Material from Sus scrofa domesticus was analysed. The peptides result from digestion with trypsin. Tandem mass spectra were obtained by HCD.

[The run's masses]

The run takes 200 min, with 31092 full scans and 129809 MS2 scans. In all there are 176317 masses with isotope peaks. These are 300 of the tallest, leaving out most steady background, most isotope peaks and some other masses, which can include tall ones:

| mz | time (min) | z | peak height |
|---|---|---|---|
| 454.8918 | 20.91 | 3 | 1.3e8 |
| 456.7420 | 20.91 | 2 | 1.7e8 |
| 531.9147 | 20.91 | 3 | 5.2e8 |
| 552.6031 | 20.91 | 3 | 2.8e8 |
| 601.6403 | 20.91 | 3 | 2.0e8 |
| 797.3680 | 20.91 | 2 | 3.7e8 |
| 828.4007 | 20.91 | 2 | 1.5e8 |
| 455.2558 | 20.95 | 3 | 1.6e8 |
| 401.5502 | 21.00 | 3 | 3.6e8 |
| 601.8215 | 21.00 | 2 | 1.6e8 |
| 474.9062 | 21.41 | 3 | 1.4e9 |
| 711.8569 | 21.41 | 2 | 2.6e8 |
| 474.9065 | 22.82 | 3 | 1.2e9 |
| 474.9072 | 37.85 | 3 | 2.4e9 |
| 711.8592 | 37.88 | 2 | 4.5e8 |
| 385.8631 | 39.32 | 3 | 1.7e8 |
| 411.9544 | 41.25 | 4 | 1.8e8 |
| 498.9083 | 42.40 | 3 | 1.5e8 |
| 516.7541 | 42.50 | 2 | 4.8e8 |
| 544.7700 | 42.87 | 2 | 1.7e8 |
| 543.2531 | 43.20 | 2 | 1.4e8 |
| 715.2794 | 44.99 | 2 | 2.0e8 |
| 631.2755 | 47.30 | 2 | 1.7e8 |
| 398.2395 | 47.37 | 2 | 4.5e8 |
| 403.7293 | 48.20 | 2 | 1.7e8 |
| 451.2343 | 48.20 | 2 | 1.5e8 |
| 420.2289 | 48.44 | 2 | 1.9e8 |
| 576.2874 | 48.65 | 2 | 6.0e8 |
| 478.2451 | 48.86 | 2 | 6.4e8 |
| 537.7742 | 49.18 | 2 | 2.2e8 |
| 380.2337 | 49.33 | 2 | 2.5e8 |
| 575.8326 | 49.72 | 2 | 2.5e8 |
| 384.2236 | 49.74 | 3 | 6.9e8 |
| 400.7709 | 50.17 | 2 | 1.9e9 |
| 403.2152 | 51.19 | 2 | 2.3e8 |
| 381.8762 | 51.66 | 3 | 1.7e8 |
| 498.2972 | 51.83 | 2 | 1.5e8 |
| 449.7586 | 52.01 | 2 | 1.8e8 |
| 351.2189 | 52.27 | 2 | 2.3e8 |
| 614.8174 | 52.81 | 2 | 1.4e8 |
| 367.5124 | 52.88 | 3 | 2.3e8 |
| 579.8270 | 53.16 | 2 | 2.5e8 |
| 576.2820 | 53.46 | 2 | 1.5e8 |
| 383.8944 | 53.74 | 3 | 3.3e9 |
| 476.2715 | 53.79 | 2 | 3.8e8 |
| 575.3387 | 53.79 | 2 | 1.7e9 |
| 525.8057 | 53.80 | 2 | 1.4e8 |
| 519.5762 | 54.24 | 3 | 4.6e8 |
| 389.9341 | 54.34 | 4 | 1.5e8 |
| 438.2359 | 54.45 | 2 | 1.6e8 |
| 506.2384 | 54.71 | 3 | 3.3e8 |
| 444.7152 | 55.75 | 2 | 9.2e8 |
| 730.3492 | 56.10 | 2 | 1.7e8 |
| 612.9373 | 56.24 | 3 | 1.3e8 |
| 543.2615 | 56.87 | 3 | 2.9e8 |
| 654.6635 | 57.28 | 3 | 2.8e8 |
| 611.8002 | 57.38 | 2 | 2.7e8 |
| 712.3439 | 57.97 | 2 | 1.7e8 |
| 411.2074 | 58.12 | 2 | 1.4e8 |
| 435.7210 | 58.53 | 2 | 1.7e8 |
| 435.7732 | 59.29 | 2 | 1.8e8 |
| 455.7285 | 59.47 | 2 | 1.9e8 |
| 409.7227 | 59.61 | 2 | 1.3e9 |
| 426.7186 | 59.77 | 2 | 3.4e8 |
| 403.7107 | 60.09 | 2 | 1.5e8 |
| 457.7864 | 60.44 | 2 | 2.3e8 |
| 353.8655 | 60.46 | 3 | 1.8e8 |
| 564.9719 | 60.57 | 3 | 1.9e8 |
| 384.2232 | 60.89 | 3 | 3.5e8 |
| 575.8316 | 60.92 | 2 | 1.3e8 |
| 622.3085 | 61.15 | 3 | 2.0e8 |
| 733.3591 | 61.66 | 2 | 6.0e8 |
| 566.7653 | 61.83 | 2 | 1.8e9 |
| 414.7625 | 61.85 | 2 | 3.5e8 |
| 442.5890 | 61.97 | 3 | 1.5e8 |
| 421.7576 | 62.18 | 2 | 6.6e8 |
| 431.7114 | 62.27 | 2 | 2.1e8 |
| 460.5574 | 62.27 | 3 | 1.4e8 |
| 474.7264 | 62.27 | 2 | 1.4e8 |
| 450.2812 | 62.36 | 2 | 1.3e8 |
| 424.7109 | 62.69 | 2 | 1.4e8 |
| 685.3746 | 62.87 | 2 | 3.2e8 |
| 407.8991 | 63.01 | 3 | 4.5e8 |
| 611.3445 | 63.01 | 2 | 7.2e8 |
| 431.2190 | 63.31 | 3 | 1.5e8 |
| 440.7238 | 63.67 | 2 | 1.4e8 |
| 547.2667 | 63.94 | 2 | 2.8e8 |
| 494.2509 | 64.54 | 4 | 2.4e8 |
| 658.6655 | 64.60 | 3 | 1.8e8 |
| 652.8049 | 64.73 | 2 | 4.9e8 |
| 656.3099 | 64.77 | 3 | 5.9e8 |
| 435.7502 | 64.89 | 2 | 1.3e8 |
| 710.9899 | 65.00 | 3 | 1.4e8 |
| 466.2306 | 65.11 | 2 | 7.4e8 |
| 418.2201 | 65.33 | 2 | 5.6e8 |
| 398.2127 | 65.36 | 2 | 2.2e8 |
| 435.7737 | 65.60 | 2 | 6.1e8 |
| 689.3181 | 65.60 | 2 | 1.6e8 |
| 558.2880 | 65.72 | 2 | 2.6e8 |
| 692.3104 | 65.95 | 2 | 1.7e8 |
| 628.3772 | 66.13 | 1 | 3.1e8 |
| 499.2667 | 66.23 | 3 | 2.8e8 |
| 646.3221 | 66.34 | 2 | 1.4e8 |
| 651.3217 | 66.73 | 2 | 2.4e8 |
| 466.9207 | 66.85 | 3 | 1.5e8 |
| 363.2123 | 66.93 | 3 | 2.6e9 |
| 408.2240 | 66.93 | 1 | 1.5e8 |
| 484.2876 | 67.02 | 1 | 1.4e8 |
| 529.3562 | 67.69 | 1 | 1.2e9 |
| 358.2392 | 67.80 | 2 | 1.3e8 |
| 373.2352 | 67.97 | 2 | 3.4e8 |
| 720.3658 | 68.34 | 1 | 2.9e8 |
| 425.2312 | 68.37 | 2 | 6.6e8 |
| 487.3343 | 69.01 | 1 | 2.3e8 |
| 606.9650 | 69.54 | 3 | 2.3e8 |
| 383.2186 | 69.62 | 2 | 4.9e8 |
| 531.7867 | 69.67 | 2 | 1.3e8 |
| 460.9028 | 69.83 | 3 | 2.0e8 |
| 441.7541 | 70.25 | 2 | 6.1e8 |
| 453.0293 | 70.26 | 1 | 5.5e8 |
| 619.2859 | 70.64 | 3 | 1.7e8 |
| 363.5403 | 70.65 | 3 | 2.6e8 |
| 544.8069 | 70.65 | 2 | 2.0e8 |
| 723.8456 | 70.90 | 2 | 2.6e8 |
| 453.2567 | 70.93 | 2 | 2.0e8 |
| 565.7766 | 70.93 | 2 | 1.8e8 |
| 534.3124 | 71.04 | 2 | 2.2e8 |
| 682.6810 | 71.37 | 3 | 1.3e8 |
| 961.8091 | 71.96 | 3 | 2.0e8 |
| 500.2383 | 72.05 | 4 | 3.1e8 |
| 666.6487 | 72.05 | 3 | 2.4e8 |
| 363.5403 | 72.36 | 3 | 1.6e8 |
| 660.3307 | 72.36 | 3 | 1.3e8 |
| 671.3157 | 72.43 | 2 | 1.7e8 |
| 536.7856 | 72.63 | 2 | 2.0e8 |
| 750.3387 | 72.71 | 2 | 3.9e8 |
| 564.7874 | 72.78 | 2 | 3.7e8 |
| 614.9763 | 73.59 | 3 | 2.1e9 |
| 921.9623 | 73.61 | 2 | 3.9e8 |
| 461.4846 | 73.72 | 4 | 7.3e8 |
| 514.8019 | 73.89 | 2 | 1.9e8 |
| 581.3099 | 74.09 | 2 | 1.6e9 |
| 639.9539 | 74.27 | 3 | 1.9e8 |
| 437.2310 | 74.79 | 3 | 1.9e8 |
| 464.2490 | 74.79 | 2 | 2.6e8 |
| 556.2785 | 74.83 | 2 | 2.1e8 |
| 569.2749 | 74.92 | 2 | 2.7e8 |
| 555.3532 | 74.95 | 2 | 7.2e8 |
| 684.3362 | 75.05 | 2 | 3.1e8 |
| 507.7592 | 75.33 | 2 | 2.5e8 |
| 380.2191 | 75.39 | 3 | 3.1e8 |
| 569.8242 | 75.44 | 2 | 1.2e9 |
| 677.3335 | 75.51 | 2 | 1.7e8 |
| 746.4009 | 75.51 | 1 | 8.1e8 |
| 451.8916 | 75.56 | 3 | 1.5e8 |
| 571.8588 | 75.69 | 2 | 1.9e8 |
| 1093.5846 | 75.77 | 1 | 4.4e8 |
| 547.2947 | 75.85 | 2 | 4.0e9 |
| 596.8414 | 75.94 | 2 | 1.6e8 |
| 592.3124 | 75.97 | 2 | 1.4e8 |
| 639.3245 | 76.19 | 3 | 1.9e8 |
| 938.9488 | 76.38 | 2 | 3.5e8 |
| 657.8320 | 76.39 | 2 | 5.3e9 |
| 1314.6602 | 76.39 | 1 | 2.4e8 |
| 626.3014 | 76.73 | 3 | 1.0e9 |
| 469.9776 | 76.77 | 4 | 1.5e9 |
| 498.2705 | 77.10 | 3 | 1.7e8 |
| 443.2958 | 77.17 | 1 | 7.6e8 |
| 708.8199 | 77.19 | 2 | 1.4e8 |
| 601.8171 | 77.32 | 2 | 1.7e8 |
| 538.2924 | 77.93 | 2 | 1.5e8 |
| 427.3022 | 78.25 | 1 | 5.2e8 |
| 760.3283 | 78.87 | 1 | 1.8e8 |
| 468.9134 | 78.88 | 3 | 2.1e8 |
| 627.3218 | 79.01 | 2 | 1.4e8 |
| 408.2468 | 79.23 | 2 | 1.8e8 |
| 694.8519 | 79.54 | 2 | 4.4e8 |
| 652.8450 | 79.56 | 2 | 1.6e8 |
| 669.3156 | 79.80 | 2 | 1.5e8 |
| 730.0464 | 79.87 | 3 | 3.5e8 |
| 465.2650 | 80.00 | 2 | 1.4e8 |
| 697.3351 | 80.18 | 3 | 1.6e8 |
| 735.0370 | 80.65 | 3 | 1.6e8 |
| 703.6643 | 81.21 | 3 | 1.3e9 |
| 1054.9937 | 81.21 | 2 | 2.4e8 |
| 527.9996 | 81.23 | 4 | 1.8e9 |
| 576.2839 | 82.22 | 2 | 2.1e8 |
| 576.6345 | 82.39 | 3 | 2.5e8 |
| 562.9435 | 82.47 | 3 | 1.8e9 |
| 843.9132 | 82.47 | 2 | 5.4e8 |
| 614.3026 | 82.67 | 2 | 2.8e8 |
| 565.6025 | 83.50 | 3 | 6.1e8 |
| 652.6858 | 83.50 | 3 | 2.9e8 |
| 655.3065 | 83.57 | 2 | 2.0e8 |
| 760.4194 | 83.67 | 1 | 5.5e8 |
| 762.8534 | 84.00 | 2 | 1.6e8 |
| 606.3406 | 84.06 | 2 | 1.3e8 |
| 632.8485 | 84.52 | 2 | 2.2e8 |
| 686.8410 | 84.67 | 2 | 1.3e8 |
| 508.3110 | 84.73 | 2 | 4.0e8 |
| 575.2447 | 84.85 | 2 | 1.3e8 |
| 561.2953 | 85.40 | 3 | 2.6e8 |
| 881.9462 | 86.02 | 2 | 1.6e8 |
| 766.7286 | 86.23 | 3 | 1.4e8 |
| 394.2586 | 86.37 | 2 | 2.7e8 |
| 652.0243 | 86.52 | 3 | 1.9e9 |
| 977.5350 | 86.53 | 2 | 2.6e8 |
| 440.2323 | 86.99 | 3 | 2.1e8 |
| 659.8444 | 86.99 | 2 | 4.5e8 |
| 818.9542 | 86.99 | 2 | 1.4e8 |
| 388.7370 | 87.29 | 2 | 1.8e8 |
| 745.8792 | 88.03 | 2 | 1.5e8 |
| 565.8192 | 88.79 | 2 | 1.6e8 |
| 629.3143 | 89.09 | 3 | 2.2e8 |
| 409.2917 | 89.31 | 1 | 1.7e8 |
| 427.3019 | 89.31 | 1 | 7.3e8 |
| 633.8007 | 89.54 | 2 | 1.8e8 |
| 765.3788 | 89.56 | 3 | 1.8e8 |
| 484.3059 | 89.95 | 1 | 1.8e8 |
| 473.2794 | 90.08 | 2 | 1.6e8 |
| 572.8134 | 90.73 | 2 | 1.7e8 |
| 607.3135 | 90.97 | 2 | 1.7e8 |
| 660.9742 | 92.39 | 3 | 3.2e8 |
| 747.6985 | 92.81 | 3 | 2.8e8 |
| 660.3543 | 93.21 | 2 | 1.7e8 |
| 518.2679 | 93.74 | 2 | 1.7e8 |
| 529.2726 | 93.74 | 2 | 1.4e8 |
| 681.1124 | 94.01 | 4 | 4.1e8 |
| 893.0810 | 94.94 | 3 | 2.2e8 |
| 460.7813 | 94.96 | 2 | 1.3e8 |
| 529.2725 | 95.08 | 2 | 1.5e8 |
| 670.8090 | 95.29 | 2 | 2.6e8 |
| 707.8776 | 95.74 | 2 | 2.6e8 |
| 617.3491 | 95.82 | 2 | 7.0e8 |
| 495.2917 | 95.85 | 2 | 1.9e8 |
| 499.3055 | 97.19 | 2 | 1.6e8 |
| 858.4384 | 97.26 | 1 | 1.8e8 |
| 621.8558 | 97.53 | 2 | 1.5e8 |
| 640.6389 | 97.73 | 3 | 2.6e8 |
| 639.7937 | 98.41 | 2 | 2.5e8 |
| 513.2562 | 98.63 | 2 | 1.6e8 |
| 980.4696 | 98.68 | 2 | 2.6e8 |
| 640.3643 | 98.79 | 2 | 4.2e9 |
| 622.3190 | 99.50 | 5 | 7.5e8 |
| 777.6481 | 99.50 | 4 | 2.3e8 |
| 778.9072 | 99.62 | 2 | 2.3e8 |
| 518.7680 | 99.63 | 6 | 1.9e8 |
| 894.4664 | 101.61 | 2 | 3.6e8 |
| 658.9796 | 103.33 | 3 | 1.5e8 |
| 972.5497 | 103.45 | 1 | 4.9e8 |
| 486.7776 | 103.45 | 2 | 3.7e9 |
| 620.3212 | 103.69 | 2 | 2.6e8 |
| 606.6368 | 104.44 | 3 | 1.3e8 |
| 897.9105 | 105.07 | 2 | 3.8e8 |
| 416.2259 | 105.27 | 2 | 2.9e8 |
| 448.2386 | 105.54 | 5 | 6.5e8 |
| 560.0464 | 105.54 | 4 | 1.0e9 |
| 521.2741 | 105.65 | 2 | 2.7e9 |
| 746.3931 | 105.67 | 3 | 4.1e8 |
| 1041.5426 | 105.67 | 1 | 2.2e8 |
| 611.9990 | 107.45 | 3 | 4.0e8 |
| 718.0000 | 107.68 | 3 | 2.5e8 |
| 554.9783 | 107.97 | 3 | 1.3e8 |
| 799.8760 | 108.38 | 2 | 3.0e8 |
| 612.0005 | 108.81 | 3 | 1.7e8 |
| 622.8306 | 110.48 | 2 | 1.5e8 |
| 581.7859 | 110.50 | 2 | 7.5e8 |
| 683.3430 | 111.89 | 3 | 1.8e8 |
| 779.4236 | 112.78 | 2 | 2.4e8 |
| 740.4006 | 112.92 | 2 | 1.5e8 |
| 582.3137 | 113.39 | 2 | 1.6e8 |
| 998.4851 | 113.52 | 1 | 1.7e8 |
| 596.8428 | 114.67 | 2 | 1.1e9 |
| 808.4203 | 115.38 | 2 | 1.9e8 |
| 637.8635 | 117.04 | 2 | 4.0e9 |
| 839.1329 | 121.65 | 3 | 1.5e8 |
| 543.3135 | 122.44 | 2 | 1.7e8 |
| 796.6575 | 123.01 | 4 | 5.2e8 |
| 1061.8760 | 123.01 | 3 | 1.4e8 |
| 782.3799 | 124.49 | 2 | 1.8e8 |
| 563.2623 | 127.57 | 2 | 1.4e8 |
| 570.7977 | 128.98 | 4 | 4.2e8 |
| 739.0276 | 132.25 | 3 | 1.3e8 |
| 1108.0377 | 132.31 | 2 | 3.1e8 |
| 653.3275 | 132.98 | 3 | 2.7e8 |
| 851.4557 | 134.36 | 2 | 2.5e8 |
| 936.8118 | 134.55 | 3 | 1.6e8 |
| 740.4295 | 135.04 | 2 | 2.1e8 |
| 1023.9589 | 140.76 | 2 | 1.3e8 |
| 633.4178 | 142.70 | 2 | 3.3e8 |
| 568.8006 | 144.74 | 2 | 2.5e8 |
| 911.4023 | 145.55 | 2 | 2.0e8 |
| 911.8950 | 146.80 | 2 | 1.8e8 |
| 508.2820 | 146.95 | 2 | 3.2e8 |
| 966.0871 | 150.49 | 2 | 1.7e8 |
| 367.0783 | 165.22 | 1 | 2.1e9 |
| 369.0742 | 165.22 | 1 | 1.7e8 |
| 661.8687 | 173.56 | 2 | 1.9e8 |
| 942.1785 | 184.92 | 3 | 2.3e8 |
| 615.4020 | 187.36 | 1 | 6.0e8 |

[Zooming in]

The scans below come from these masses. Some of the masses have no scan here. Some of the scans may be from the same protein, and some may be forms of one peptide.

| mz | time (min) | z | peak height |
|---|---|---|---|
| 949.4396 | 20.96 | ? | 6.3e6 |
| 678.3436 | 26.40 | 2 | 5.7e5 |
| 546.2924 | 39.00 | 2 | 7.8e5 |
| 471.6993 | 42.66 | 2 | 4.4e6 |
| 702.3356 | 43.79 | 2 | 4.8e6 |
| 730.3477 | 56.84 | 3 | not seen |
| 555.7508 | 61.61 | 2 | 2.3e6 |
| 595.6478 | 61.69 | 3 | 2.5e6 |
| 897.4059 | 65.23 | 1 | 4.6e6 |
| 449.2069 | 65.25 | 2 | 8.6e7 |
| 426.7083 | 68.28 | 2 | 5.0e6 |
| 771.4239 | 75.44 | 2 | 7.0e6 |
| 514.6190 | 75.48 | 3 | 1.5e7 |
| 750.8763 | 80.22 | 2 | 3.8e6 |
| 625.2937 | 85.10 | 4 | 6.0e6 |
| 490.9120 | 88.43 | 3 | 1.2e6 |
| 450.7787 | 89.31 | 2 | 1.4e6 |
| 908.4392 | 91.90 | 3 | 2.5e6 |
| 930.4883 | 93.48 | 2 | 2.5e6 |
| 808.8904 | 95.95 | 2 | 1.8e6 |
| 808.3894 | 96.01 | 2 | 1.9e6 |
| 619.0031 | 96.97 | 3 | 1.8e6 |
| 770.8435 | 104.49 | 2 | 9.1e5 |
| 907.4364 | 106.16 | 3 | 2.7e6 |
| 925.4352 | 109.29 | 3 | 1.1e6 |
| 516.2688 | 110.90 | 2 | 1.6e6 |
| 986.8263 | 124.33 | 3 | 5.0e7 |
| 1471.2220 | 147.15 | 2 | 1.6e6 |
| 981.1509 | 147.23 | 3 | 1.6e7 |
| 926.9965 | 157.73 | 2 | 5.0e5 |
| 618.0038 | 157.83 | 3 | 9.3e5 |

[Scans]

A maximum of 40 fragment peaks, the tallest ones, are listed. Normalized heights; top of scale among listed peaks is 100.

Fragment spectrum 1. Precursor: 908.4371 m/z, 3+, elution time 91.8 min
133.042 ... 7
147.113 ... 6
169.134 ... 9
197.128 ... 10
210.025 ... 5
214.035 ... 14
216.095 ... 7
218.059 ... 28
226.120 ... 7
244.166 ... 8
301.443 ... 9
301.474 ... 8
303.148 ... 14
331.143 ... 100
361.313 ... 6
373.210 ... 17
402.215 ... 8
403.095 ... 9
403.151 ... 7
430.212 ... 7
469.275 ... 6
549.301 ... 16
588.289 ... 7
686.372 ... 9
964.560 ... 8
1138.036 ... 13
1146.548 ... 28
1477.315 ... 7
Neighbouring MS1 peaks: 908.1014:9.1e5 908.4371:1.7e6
Putative IDs:
#1 C(cam)GLVPVLAENYKTEGESC(cam)KNTPEK | 0.90
Annotation:
mz,ion
147.11,y1
373.21,y3
218.06,b2
331.14,b3
430.21,b4
133.04,a1
303.15,a3
402.22,a4
169.13,int VP-CO
197.13,int VP

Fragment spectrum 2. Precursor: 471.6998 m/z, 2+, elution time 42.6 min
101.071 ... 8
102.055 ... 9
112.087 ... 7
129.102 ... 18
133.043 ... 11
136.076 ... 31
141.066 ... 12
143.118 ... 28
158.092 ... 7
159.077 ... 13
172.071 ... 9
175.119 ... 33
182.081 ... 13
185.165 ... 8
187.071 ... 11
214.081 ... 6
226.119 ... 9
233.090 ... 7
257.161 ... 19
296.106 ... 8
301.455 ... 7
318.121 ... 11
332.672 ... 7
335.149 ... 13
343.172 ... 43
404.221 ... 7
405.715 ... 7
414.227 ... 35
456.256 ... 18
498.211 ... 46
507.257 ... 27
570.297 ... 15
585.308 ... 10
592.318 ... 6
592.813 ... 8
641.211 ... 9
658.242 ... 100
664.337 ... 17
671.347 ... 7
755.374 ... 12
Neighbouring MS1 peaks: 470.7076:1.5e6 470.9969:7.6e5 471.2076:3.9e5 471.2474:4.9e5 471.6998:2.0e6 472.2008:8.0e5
Putative IDs:
#1 GGGLC(cam)YC(cam)R | 0.99
Annotation:
mz,ion
175.12,y1
335.15,y2
498.21,y3
658.24,y4
172.07,b3
158.09,y1-NH3
318.12,y2-NH3
641.21,y4-NH3
112.09,immonium R-NH3
133.04,immonium C(cam)
136.08,immonium Y
Probably co-isolated: RADLNQGIGEPQSPSRR/4 at m/z 471.00, with b3 343.17, b4 456.26, b5 570.30, b7 755.37

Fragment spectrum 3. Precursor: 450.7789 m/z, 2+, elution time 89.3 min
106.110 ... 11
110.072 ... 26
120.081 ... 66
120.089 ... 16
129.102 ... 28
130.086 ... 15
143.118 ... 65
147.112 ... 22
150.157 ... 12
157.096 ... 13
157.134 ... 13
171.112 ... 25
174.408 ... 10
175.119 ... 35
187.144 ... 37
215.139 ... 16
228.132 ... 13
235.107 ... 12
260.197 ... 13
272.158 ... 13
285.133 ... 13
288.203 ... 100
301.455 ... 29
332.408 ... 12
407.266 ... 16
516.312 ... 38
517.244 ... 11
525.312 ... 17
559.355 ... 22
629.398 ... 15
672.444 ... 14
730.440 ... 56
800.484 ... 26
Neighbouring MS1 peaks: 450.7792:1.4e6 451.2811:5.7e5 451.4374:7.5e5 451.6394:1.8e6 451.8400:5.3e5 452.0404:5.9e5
Putative IDs:
#1 AVTIIDLR | 0.99
Annotation:
mz,ion
175.12,y1
288.20,y2
516.31,y4
629.40,y5
730.44,y6
171.11,b2
272.16,b3
143.12,a2
187.14,int TI-CO
215.14,int TI

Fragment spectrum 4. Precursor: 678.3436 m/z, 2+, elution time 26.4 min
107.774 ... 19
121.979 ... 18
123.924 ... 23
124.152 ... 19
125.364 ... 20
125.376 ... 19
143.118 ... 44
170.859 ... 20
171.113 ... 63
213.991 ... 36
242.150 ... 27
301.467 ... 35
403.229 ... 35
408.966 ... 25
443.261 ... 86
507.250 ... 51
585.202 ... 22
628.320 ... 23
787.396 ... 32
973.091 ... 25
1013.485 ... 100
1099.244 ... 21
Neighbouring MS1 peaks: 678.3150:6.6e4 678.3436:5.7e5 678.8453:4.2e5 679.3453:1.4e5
Putative IDs:
#1 AVATPESQEPQAK | 0.90
Annotation:
mz,ion
443.26,y4
787.40,y7
1013.49,y9
507.25,y9^2
171.11,b2
242.15,b3
143.12,a2

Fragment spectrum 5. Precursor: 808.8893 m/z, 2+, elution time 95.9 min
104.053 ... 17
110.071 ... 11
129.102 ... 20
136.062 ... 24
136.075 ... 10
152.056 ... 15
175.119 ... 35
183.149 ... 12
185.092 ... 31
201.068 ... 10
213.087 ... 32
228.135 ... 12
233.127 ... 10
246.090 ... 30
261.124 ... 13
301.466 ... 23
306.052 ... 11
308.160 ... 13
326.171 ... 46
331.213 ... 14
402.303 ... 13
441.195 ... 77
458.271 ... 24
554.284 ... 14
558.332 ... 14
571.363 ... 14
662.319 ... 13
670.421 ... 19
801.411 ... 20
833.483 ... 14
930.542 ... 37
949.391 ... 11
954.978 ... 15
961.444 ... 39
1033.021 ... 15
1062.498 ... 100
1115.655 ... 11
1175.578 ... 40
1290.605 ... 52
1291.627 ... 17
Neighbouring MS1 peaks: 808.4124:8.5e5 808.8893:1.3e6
Putative IDs:
#1 DPLDITC(cam)NEVQGVR with an M+1 precursor | 0.99
Annotation:
mz,ion
175.12,y1
331.21,y3
558.33,y5
801.41,y7
961.44,y8
1062.50,y9
1175.58,y10
1290.61,y11
213.09,b2
326.17,b3
441.20,b4
554.28,b5
308.16,b3-H2O
185.09,a2
228.14,int VQ

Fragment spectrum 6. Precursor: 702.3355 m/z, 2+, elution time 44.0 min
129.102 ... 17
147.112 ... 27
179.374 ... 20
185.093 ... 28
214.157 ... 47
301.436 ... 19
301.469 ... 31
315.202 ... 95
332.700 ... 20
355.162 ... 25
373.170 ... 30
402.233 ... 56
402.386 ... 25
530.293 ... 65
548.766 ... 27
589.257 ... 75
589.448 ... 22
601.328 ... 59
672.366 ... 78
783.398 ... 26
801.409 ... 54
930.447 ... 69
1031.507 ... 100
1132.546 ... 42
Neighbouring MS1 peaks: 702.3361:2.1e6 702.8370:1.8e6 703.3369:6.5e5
Putative IDs:
#1 GDVTTEEAAGASPAK | 0.99
Annotation:
mz,ion
147.11,y1
315.20,y3
402.23,y4
530.29,y6
601.33,y7
672.37,y8
801.41,y9
930.45,y10
1031.51,y11
1132.55,y12
373.17,b4
129.10,y1-H2O
783.40,y9-H2O
355.16,b4-H2O
185.09,int SP

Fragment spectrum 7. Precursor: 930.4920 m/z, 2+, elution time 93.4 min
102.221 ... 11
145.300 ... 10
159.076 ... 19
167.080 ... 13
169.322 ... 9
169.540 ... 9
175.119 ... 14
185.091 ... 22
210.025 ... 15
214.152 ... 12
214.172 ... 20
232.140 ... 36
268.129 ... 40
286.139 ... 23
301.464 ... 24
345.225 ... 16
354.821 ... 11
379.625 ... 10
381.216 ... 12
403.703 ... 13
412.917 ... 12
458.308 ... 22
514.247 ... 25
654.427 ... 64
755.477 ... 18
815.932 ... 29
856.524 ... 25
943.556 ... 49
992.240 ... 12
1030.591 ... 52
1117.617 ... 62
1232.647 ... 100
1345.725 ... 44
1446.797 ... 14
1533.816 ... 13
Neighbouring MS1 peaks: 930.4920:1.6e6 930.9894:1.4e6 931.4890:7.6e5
Putative IDs:
#1 SAAPSTLDSSSTTPVLLGR | 0.99
Annotation:
mz,ion
175.12,y1
232.14,y2
345.23,y3
458.31,y4
654.43,y6
755.48,y7
856.52,y8
943.56,y9
1030.59,y10
1117.62,y11
1232.65,y12
1345.73,y13
1533.82,y15
815.93,y16^2
159.08,b2
167.08,int PS-H2O
185.09,int PS
268.13,int PST-H2O
286.14,int PST
514.25,int PSTLD

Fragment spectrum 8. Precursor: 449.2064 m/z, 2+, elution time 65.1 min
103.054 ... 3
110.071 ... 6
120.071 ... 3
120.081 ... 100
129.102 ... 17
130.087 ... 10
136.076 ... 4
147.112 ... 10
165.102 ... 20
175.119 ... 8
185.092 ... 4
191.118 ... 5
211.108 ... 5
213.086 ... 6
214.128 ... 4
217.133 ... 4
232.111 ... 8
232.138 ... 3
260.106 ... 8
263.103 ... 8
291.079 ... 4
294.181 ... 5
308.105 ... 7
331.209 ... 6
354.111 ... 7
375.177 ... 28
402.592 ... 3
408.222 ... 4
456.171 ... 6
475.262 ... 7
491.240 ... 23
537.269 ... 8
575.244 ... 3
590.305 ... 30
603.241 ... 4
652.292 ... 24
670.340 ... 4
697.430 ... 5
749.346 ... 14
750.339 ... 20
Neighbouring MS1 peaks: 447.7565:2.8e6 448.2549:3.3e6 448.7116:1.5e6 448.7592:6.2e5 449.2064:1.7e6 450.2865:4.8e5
Putative IDs:
#1 FC(cam)VC(cam)VGR | 0.99
Annotation:
mz,ion
175.12,y1
232.14,y2
331.21,y3
491.24,y4
590.31,y5
750.34,y6
308.11,b2
214.13,y2-H2O
232.11,int C(cam)V-CO
260.11,int C(cam)V
120.08,immonium F

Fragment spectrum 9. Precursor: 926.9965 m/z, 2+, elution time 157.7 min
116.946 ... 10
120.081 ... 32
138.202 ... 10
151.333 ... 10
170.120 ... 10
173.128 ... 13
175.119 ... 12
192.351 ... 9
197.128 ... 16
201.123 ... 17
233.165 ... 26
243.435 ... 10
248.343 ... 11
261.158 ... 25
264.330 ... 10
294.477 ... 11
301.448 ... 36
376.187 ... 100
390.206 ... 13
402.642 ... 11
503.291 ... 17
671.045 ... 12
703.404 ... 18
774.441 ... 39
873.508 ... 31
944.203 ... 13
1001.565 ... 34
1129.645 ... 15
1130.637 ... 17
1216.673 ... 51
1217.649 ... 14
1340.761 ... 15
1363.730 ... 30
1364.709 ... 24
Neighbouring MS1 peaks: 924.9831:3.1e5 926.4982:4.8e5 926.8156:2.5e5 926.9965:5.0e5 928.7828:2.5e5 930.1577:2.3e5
Putative IDs:
#1 LFDIFSQQVATVIQSR with an M+1 precursor | 0.85
#2 something else | 0.15
Annotation:
mz,ion
175.12,y1
390.21,y3
503.29,y4
703.40,y6
774.44,y7
873.51,y8
1001.57,y9
1129.65,y10
1216.67,y11
1363.73,y12
261.16,b2
376.19,b3
233.17,a2
173.13,int TV-CO
201.12,int TV
120.08,immonium F

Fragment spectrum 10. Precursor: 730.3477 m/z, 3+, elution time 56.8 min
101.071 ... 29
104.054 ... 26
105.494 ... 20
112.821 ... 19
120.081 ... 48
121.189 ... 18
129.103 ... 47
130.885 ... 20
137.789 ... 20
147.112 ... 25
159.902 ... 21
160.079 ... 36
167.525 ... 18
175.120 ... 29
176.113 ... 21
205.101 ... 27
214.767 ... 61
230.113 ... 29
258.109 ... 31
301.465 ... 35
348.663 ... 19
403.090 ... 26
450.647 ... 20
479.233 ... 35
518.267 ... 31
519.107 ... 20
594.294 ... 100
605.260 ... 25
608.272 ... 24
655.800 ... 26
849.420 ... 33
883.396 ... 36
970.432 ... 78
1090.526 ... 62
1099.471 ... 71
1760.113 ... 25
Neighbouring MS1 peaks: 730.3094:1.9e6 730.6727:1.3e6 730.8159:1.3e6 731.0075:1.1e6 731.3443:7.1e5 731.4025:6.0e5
Putative IDs: not identified

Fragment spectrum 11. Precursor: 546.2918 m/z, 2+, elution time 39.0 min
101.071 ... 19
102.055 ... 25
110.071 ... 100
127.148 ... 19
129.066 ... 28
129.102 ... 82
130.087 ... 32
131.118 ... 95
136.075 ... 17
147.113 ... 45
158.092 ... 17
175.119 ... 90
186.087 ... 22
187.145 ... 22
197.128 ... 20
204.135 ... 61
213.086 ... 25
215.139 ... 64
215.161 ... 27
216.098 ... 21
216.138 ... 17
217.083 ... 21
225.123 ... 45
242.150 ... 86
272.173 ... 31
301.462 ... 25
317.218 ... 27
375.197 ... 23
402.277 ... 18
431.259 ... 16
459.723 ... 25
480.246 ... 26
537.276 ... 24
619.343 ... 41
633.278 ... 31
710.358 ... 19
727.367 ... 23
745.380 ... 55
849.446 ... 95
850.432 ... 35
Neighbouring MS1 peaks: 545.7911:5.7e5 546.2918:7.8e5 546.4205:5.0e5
Putative IDs:
#1 LQTESTNIGK with an M+1 precursor | 0.99
Annotation:
mz,ion
147.11,y1
204.14,y2
317.22,y3
431.26,y4
619.34,y6
242.15,b2
129.10,y1-H2O
130.09,y1-NH3
480.25,y9-H2O^2
225.12,b2-NH3
537.28,parent-NH3^2
101.07,immonium Q
102.06,immonium E

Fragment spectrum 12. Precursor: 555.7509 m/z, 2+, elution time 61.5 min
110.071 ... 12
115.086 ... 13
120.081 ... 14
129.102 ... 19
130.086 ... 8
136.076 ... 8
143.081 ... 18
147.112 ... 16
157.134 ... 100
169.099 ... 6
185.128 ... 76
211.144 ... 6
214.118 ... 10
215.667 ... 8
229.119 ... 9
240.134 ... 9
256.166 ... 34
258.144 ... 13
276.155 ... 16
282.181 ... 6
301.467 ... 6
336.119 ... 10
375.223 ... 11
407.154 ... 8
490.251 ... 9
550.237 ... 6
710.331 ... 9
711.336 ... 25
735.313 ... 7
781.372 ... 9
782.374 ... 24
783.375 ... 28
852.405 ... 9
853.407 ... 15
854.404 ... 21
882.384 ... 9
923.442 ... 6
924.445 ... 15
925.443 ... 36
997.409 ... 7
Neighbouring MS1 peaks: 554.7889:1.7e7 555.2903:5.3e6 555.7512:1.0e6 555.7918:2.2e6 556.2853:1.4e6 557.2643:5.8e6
Putative IDs:
#1 LDFNTDEEK | 0.90
Annotation:
mz,ion
147.11,y1
276.16,y2
735.31,y6
882.38,y7
997.41,y8
229.12,b2
129.10,y1-H2O
130.09,y1-NH3
258.14,y2-H2O
120.08,immonium F
Probably co-isolated: ALAAAGYDVEK/2 at m/z 554.29, with b2 185.13, b3 256.17, y3 375.22, y4 490.25, y6 710.33, y7 781.37, y8 852.41, y9 923.44

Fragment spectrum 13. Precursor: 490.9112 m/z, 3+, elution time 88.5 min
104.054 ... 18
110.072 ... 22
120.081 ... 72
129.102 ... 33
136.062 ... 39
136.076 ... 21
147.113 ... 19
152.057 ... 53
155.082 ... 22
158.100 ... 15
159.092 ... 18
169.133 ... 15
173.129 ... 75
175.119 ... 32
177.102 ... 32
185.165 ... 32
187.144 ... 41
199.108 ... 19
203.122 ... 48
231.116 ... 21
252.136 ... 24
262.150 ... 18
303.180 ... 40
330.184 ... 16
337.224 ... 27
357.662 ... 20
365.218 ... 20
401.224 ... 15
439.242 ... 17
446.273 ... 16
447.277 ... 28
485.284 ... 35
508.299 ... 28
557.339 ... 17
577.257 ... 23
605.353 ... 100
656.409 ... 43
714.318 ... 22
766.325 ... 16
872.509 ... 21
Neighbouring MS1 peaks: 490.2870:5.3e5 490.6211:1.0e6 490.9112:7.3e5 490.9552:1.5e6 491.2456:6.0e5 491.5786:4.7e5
Putative IDs:
#1 SLQSDLLHDAESR | 0.90
Annotation:
mz,ion
175.12,y1
262.15,y2
577.26,y5
714.32,y6
357.66,y6^2
173.13,a2
110.07,immonium H

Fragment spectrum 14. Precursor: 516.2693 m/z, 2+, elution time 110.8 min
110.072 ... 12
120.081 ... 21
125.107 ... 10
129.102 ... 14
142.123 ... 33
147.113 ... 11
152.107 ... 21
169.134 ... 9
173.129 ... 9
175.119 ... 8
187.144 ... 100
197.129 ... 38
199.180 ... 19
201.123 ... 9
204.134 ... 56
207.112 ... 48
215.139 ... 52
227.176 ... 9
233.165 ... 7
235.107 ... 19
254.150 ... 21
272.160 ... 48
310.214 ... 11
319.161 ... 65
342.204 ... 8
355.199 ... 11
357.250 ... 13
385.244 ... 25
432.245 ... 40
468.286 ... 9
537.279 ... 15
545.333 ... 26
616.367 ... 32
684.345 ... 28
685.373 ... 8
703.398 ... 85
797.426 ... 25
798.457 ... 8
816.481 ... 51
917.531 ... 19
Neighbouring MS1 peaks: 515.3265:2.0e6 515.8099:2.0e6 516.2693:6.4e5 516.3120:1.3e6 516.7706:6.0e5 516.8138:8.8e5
Putative IDs:
#1 SFLFQSFR | 0.98
Annotation:
mz,ion
175.12,y1
537.28,y4
684.35,y5
797.43,y6
235.11,b2
207.11,a2
120.08,immonium F
Probably co-isolated: LTLSALLDGK/2 at m/z 515.81, with y1 147.11, y2 204.13, b2 215.14, y3 319.16, y4 432.25, y5 545.33, y6 616.37, y7 703.40, y8 816.48, y9 917.53

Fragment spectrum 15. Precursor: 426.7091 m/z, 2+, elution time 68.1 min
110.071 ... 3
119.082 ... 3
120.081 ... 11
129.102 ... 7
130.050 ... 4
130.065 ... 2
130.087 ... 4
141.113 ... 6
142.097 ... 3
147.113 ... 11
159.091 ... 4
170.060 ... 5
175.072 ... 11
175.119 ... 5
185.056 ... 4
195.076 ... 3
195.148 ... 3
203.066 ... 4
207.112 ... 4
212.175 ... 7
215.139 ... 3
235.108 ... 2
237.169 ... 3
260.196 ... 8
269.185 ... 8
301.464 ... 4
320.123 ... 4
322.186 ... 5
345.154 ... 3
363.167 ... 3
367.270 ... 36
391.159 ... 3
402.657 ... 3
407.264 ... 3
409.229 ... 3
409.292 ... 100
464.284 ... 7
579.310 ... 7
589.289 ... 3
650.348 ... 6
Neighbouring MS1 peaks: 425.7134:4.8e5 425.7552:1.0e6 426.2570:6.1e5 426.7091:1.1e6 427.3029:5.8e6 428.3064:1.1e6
Putative IDs:
#1 DSADGFLK | 0.99
Annotation:
mz,ion
147.11,y1
260.20,y2
407.26,y3
464.28,y4
579.31,y5
650.35,y6
203.07,b2
129.10,y1-H2O
130.09,y1-NH3
185.06,b2-H2O
175.07,a2
320.12,int DGF
391.16,int ADGF
120.08,immonium F

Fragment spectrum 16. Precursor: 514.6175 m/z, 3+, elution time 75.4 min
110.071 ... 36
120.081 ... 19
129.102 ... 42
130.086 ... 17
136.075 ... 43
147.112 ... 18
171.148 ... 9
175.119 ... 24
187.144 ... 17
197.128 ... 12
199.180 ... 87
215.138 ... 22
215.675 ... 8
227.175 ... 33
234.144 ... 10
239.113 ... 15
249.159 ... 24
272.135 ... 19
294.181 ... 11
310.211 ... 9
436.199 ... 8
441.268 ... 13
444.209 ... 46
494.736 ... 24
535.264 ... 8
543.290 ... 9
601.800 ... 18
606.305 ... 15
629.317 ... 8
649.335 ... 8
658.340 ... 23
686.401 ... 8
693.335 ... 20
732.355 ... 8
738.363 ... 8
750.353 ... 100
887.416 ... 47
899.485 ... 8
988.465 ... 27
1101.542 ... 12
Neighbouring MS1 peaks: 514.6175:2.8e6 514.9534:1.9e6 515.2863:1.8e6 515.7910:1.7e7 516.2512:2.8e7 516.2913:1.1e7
Putative IDs:
#1 LILTLTHGSAVC(cam)TR | 0.90
Annotation:
mz,ion
175.12,y1
436.20,y3
535.26,y4
606.31,y5
693.34,y6
750.35,y7
887.42,y8
444.21,y8^2
988.47,y9
494.74,y9^2
1101.54,y10
601.80,y11^2
658.34,y12^2
227.18,b2
732.36,y7-H2O
649.34,y12-H2O^2
199.18,a2
187.14,int LT-CO
197.13,int LT-H2O
215.14,int LT
239.11,int TH
110.07,immonium H

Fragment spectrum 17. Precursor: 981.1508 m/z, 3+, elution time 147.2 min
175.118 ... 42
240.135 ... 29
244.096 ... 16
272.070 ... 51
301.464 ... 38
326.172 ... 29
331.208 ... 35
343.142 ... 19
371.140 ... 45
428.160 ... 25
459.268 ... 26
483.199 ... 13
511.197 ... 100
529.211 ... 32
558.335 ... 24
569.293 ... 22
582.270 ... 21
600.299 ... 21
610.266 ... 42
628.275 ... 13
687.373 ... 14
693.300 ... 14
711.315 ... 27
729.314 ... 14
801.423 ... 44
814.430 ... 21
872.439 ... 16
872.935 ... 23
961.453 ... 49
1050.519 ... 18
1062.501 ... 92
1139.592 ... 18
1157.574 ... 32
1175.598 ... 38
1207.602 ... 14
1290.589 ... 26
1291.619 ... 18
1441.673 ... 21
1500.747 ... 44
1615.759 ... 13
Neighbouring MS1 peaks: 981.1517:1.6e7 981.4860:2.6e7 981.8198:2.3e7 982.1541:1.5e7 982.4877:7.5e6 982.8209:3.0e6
Putative IDs:
#1 (pyro)-QC(cam)VGTVTLDQIKDPLDITC(cam)NEVQGVR | 0.99
Annotation:
mz,ion
175.12,y1
331.21,y3
459.27,y4
558.34,y5
687.37,y6
801.42,y7
961.45,y8
1062.50,y9
1175.60,y10
1290.59,y11
1500.75,y13
1615.76,y14
872.44,y15^2
1050.52,y18^2
1157.57,y20^2
272.07,b2
371.14,b3
428.16,b4
529.21,b5
628.28,b6
729.31,b7
511.20,b5-H2O
610.27,b6-H2O
711.32,b7-H2O
343.14,a3
326.17,int DPL
872.94,y15^2 M+1

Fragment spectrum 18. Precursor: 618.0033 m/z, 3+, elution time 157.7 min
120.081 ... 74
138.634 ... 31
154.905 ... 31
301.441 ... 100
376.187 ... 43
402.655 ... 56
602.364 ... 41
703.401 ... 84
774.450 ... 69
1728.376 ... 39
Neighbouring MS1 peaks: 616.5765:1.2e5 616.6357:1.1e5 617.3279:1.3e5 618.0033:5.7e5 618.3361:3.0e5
Putative IDs:
#1 LFDIFSQQVATVIQSR | 0.90
Annotation:
mz,ion
602.36,y5
703.40,y6
774.45,y7
376.19,b3
120.08,immonium F

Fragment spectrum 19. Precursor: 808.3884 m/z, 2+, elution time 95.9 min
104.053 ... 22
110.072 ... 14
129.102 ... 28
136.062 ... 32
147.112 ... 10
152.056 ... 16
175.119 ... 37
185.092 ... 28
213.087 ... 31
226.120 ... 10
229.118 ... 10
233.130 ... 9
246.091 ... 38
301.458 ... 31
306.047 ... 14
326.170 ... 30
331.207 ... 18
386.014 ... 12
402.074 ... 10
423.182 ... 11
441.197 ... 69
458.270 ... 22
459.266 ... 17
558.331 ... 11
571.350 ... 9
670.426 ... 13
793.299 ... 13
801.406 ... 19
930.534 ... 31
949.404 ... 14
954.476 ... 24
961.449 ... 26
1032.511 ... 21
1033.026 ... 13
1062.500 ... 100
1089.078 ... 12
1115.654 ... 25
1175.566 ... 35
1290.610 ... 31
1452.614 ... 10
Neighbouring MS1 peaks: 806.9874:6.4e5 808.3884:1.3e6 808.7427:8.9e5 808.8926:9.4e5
Against scan 17, the neutral mass is about 1325.67 Da lighter. The peaks in common include that scan's y1, y3, y4, y5, y8, y9 and y11.
Putative IDs:
#1 DPLDITC(cam)NEVQGVR | 0.99
Annotation:
mz,ion
175.12,y1
331.21,y3
459.27,y4
558.33,y5
961.45,y8
1062.50,y9
1290.61,y11
213.09,b2
326.17,b3
441.20,b4
423.18,b4-H2O
185.09,a2
229.12,int LD

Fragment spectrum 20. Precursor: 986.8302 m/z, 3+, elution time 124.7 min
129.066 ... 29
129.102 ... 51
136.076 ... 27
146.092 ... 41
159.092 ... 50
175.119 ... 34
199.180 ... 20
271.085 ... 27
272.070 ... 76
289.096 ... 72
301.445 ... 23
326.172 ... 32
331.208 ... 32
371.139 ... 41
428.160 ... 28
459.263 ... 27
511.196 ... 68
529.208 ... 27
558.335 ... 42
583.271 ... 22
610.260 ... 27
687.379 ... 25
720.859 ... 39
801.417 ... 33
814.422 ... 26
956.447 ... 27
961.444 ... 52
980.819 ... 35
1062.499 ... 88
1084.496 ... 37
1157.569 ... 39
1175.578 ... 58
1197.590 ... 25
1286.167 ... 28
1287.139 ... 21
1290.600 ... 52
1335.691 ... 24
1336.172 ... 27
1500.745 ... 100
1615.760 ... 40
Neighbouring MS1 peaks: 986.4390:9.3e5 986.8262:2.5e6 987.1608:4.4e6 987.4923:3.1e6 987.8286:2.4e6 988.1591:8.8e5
Against scan 17, the neutral mass is about 17.04 Da heavier. Shared peaks include scan 17's y7, y8, y9, y10, y11, y13, y14 and y20^2.
Putative IDs:
#1 QC(cam)VGTVTLDQIKDPLDITC(cam)NEVQGVR | 0.99
Annotation:
mz,ion
175.12,y1
331.21,y3
459.26,y4
558.34,y5
687.38,y6
801.42,y7
961.44,y8
1062.50,y9
1175.58,y10
1290.60,y11
1500.75,y13
1615.76,y14
1157.57,y20^2
1286.17,y23^2
1335.69,y24^2
289.10,b2
271.09,b2-H2O
272.07,b2-NH3
371.14,b3-NH3
428.16,b4-NH3
529.21,b5-NH3
956.45,b9-H2O
1084.50,b10-H2O
1197.59,b11-H2O
720.86,b13-H2O^2
980.82,parent-H2O^3
326.17,int DPL

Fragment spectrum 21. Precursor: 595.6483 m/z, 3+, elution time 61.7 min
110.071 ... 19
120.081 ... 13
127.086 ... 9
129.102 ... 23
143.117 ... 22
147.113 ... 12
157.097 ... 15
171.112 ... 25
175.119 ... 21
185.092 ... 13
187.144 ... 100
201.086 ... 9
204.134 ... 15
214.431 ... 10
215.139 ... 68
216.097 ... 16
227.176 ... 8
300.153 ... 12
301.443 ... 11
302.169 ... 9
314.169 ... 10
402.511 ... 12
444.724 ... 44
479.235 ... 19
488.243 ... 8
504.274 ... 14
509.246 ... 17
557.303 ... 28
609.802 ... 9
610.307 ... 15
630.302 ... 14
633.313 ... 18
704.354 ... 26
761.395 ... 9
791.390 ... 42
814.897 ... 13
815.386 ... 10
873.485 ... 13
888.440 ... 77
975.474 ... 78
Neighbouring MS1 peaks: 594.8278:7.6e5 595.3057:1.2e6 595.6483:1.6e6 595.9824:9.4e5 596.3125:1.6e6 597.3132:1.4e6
Putative IDs:
#1 VAELLLEHDAHPNAAGK | 0.90
Annotation:
mz,ion
147.11,y1
204.13,y2
557.30,y6
509.25,y10^2
630.30,y12^2
171.11,b2
300.15,b3
129.10,y1-H2O
143.12,a2
314.17,int AEL
110.07,immonium H

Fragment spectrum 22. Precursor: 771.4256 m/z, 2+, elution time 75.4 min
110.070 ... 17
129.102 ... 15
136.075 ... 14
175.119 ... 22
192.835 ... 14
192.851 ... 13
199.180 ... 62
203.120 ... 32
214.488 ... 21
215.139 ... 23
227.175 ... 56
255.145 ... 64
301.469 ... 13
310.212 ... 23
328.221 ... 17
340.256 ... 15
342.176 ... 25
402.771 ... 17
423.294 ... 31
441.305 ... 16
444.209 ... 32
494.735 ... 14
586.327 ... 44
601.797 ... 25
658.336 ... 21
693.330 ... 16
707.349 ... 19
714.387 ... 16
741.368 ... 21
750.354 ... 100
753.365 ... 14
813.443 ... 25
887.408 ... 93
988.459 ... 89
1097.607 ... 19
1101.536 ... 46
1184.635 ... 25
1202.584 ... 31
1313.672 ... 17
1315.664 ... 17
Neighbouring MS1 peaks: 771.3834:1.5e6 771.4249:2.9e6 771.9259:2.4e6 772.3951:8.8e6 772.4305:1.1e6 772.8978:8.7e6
The same neutral mass as scan 16, at another charge and at about the same time. Shared peaks include scan 16's y7, y8, y8^2, y9, y9^2, y10, y11^2 and y12^2.
Putative IDs:
#1 LILTLTHGSAVC(cam)TR | 0.99
Annotation:
mz,ion
175.12,y1
693.33,y6
750.35,y7
887.41,y8
444.21,y8^2
988.46,y9
494.74,y9^2
1101.54,y10
1202.58,y11
601.80,y11^2
1315.66,y12
658.34,y12^2
227.18,b2
340.26,b3
441.31,b4
423.29,b4-H2O
199.18,a2
215.14,int LT
310.21,int ILT-H2O
328.22,int ILT
110.07,immonium H

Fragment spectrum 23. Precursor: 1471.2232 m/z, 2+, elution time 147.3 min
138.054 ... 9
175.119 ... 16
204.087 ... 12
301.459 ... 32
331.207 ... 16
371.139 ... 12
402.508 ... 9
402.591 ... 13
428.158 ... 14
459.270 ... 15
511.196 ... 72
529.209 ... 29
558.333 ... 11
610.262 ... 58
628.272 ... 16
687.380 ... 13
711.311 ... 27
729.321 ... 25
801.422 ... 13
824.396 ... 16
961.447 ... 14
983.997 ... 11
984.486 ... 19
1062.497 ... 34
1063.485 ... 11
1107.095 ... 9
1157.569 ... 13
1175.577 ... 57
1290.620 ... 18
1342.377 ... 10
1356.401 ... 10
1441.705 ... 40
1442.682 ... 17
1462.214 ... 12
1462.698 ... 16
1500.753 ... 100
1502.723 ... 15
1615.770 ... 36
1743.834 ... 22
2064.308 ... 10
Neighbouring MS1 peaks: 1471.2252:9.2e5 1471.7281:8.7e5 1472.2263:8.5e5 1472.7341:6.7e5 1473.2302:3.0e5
Same neutral mass as scan 17, in a different charge state and at about the same time. The peaks in common include scan 17's y6, y7, y8, y9, y10, y13, y14 and y20^2.
Putative IDs:
#1 (pyro)-QC(cam)VGTVTLDQIKDPLDITC(cam)NEVQGVR | 0.99
Annotation:
mz,ion
175.12,y1
331.21,y3
459.27,y4
558.33,y5
687.38,y6
801.42,y7
961.45,y8
1062.50,y9
1175.58,y10
1290.62,y11
1500.75,y13
1615.77,y14
1157.57,y20^2
371.14,b3
428.16,b4
529.21,b5
628.27,b6
729.32,b7
1441.71,b13
984.00,y17-H2O^2
984.49,y17-NH3^2
511.20,b5-H2O
610.26,b6-H2O
711.31,b7-H2O
824.40,b8-H2O
1462.21,parent-H2O^2
1462.70,parent-NH3^2

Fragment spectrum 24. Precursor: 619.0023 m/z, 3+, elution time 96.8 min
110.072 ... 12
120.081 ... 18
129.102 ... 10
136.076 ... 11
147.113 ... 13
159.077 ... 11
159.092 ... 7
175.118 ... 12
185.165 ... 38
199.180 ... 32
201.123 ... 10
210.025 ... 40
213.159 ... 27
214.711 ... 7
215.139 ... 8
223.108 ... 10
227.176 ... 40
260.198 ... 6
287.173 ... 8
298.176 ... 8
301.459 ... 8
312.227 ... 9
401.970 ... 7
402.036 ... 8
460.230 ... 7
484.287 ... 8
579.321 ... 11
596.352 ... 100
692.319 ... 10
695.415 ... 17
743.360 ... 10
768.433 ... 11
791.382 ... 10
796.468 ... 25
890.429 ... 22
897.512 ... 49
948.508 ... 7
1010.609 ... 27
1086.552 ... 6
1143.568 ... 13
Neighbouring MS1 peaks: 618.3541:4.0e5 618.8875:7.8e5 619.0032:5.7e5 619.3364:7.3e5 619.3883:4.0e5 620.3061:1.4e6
Putative IDs:
#1 VIVISAEGPVFSSGHDLK | 0.90
Annotation:
mz,ion
147.11,y1
260.20,y2
743.36,y7
890.43,y8
1086.55,y10
1143.57,y11
213.16,b2
312.23,b3
129.10,y1-H2O
185.17,a2
110.07,immonium H
120.08,immonium F
Probably co-isolated: ILITTVPPNLR/2 at m/z 618.89, with y1 175.12, b2 227.18, y5 596.35, y6 695.42, y7 796.47, y8 897.51

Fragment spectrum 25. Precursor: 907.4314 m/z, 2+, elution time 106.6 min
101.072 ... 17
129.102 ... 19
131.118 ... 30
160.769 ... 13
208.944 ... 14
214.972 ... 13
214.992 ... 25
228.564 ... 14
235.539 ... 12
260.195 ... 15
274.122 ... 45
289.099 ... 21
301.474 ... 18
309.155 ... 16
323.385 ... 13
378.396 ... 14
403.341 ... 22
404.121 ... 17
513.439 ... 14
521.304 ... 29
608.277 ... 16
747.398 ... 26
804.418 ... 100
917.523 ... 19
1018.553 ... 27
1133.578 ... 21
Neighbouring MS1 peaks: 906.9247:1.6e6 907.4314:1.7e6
Putative IDs:
#1 LC(cam)QDYDTIGPEGGFLK with an M+1 precursor | 0.99
Annotation:
mz,ion
260.20,y2
521.30,y5
747.40,y7
804.42,y8
1018.55,y10
1133.58,y11
274.12,b2
129.10,y1-H2O
404.12,int C(cam)QD

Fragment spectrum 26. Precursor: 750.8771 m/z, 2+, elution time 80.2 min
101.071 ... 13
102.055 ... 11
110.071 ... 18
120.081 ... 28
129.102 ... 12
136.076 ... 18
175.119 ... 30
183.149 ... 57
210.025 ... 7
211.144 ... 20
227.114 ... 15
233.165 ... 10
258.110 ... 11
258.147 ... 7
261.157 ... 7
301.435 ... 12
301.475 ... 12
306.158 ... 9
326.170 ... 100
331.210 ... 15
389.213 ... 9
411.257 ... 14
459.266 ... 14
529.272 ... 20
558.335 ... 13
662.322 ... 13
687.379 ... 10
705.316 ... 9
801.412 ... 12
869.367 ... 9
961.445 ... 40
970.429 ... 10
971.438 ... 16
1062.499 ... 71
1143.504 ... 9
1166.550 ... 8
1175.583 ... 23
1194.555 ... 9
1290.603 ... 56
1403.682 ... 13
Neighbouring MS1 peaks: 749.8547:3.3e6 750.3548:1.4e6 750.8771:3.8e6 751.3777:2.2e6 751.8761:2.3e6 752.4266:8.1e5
Compared with scan 19, the neutral mass is about 115.02 Da lighter. Shared peaks include that scan's y1, y3, y4, y5, y8, y9 and y11. Moved by the same mass: that scan's b3 to 211.14 (b2 here), b4 to 326.17 (b3 here).
Putative IDs:
#1 PLDITC(cam)NEVQGVR | 0.99
Annotation:
mz,ion
175.12,y1
331.21,y3
459.27,y4
558.34,y5
687.38,y6
801.41,y7
961.45,y8
1062.50,y9
1175.58,y10
1290.60,y11
1403.68,y12
211.14,b2
326.17,b3
183.15,a2
101.07,immonium Q
102.06,immonium E

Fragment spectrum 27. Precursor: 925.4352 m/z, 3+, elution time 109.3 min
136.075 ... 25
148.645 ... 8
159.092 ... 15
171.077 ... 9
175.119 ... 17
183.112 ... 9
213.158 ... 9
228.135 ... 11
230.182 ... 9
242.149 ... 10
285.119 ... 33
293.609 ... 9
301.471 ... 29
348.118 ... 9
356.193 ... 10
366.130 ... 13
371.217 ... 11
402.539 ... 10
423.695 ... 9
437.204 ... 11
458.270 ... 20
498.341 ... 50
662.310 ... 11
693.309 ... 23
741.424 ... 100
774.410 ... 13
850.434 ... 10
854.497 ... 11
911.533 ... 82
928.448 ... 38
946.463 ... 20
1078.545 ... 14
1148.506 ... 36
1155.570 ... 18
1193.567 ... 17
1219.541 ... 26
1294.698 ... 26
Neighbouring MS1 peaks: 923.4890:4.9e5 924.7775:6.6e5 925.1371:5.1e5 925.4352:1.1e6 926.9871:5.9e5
Putative IDs:
#1 YSDVEVPASVTGYSVASDGDSGTGSPLR with an M+1 precursor | 0.90
Annotation:
mz,ion
175.12,y1
774.41,y8
946.46,y10
366.13,b3
693.31,b6
228.14,y4-NH3^2
928.45,y10-H2O
348.12,b3-H2O
136.08,immonium Y

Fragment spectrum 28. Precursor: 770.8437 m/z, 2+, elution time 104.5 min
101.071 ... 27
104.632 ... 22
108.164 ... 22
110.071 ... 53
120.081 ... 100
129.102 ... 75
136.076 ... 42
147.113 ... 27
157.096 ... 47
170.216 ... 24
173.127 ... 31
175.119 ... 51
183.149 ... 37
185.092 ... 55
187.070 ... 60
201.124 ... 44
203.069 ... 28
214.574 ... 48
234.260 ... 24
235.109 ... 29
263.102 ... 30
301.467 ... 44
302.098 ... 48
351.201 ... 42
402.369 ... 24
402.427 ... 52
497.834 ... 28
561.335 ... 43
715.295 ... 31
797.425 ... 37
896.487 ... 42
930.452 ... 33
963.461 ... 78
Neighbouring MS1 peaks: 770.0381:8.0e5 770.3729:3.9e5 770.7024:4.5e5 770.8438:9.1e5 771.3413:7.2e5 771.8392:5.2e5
Putative IDs:
#1 DADFEGTDEPIFGK | 0.90
Annotation:
mz,ion
147.11,y1
351.20,y3
561.34,y5
963.46,y9
187.07,b2
302.10,b3
129.10,y1-H2O
120.08,immonium F

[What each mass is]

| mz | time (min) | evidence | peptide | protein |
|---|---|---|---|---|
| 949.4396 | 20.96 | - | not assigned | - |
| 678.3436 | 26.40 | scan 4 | AVATPESQEPQAK | MARCKSL1 |
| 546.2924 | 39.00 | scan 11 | LQTESTNIGK with an M+1 precursor | MTREX |
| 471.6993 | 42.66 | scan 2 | GGGLC(cam)YC(cam)R | NPG3 |
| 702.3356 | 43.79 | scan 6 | GDVTTEEAAGASPAK | MARCKSL1 |
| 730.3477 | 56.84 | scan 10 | not assigned | - |
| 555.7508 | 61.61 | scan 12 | LDFNTDEEK | MTREX |
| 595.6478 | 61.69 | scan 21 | VAELLLEHDAHPNAAGK | Ankyrin-1 (A0A8D0SYI6) |
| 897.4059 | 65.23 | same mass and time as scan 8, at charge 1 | FC(cam)VC(cam)VGR | NPG3 (or a close relative) |
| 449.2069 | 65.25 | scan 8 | FC(cam)VC(cam)VGR | NPG3 (or a close relative) |
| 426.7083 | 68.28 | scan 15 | DSADGFLK | TF of Bos taurus, a contaminant |
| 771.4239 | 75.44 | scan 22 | LILTLTHGSAVC(cam)TR | FABP3 |
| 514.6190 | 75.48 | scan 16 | LILTLTHGSAVC(cam)TR | FABP3 |
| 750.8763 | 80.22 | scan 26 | PLDITC(cam)NEVQGVR | NPG3 (or a close relative) |
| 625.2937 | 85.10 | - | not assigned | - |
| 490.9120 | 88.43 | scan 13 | SLQSDLLHDAESR | Enoyl-CoA hydratase domain-containing protein 3, mitochondrial (A0A8D1RLV1) |
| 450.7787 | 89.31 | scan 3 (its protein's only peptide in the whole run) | AVTIIDLR | STAMBP (rests on one peptide) |
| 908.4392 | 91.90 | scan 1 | C(cam)GLVPVLAENYKTEGESC(cam)KNTPEK | TF of Bos taurus, a contaminant |
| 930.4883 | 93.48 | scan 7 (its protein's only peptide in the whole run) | SAAPSTLDSSSTTPVLLGR | Signal recognition particle receptor subunit beta (A0A8D1UFE7) (rests on one peptide) |
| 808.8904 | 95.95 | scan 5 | DPLDITC(cam)NEVQGVR with an M+1 precursor | NPG3 (or a close relative) |
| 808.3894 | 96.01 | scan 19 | DPLDITC(cam)NEVQGVR | NPG3 (or a close relative) |
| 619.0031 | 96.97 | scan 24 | VIVISAEGPVFSSGHDLK | Enoyl-CoA hydratase domain-containing protein 3, mitochondrial (A0A8D1RLV1) |
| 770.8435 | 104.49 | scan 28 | DADFEGTDEPIFGK | MTREX |
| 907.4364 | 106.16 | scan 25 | LC(cam)QDYDTIGPEGGFLK with an M+1 precursor | Ankyrin-1 (A0A8D0SYI6) |
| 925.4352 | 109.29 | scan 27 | YSDVEVPASVTGYSVASDGDSGTGSPLR with an M+1 precursor | ADD1 |
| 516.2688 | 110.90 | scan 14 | SFLFQSFR | Ankyrin-1 (A0A8D0SYI6) |
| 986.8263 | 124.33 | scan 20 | QC(cam)VGTVTLDQIKDPLDITC(cam)NEVQGVR | NPG3 (or a close relative) |
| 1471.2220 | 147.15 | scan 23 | (pyro)-QC(cam)VGTVTLDQIKDPLDITC(cam)NEVQGVR | NPG3 (or a close relative) |
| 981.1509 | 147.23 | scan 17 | (pyro)-QC(cam)VGTVTLDQIKDPLDITC(cam)NEVQGVR | NPG3 (or a close relative) |
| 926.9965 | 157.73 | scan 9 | LFDIFSQQVATVIQSR with an M+1 precursor | Vacuolar protein sorting-associated protein 35 (A0A480X4F2) |
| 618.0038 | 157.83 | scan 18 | LFDIFSQQVATVIQSR | Vacuolar protein sorting-associated protein 35 (A0A480X4F2) |

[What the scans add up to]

- Scans 1 and 15: 2 peptides of Serotransferrin (TF, Q29443, Bos taurus), a common contaminant. These scans cover residues 320-327 and 424-447 of its 704 residues.
- Scans 2, 5, 8, 17, 19, 20, 23 and 26: 5 peptides of Protegrin-3 (NPG3, P32196). These scans cover residues 106-139 and 142-148 of its 149 residues. 4 of the peptides could also come from a close relative.
- Scans 4 and 6: 2 peptides of MARCKS-related protein (MARCKSL1, A0A4X1W0E6). These scans cover residues 11-25 and 155-167 of its 209 residues.
- Scans 11, 12 and 28: 3 peptides of Exosome RNA helicase MTR4 (MTREX, A0A4X1SLH0). These scans cover residues 57-66, 70-83 and 414-422 of its 1047 residues.
- Scans 13 and 24: 2 peptides of Enoyl-CoA hydratase domain-containing protein 3, mitochondrial (A0A8D1RLV1). These scans cover residues 79-91 and 95-112 of its 305 residues.
- Scans 14, 21 and 25: 3 peptides of Ankyrin-1 (A0A8D0SYI6). These scans cover residues 555-571, 1080-1095 and 1323-1330 of its 1916 residues.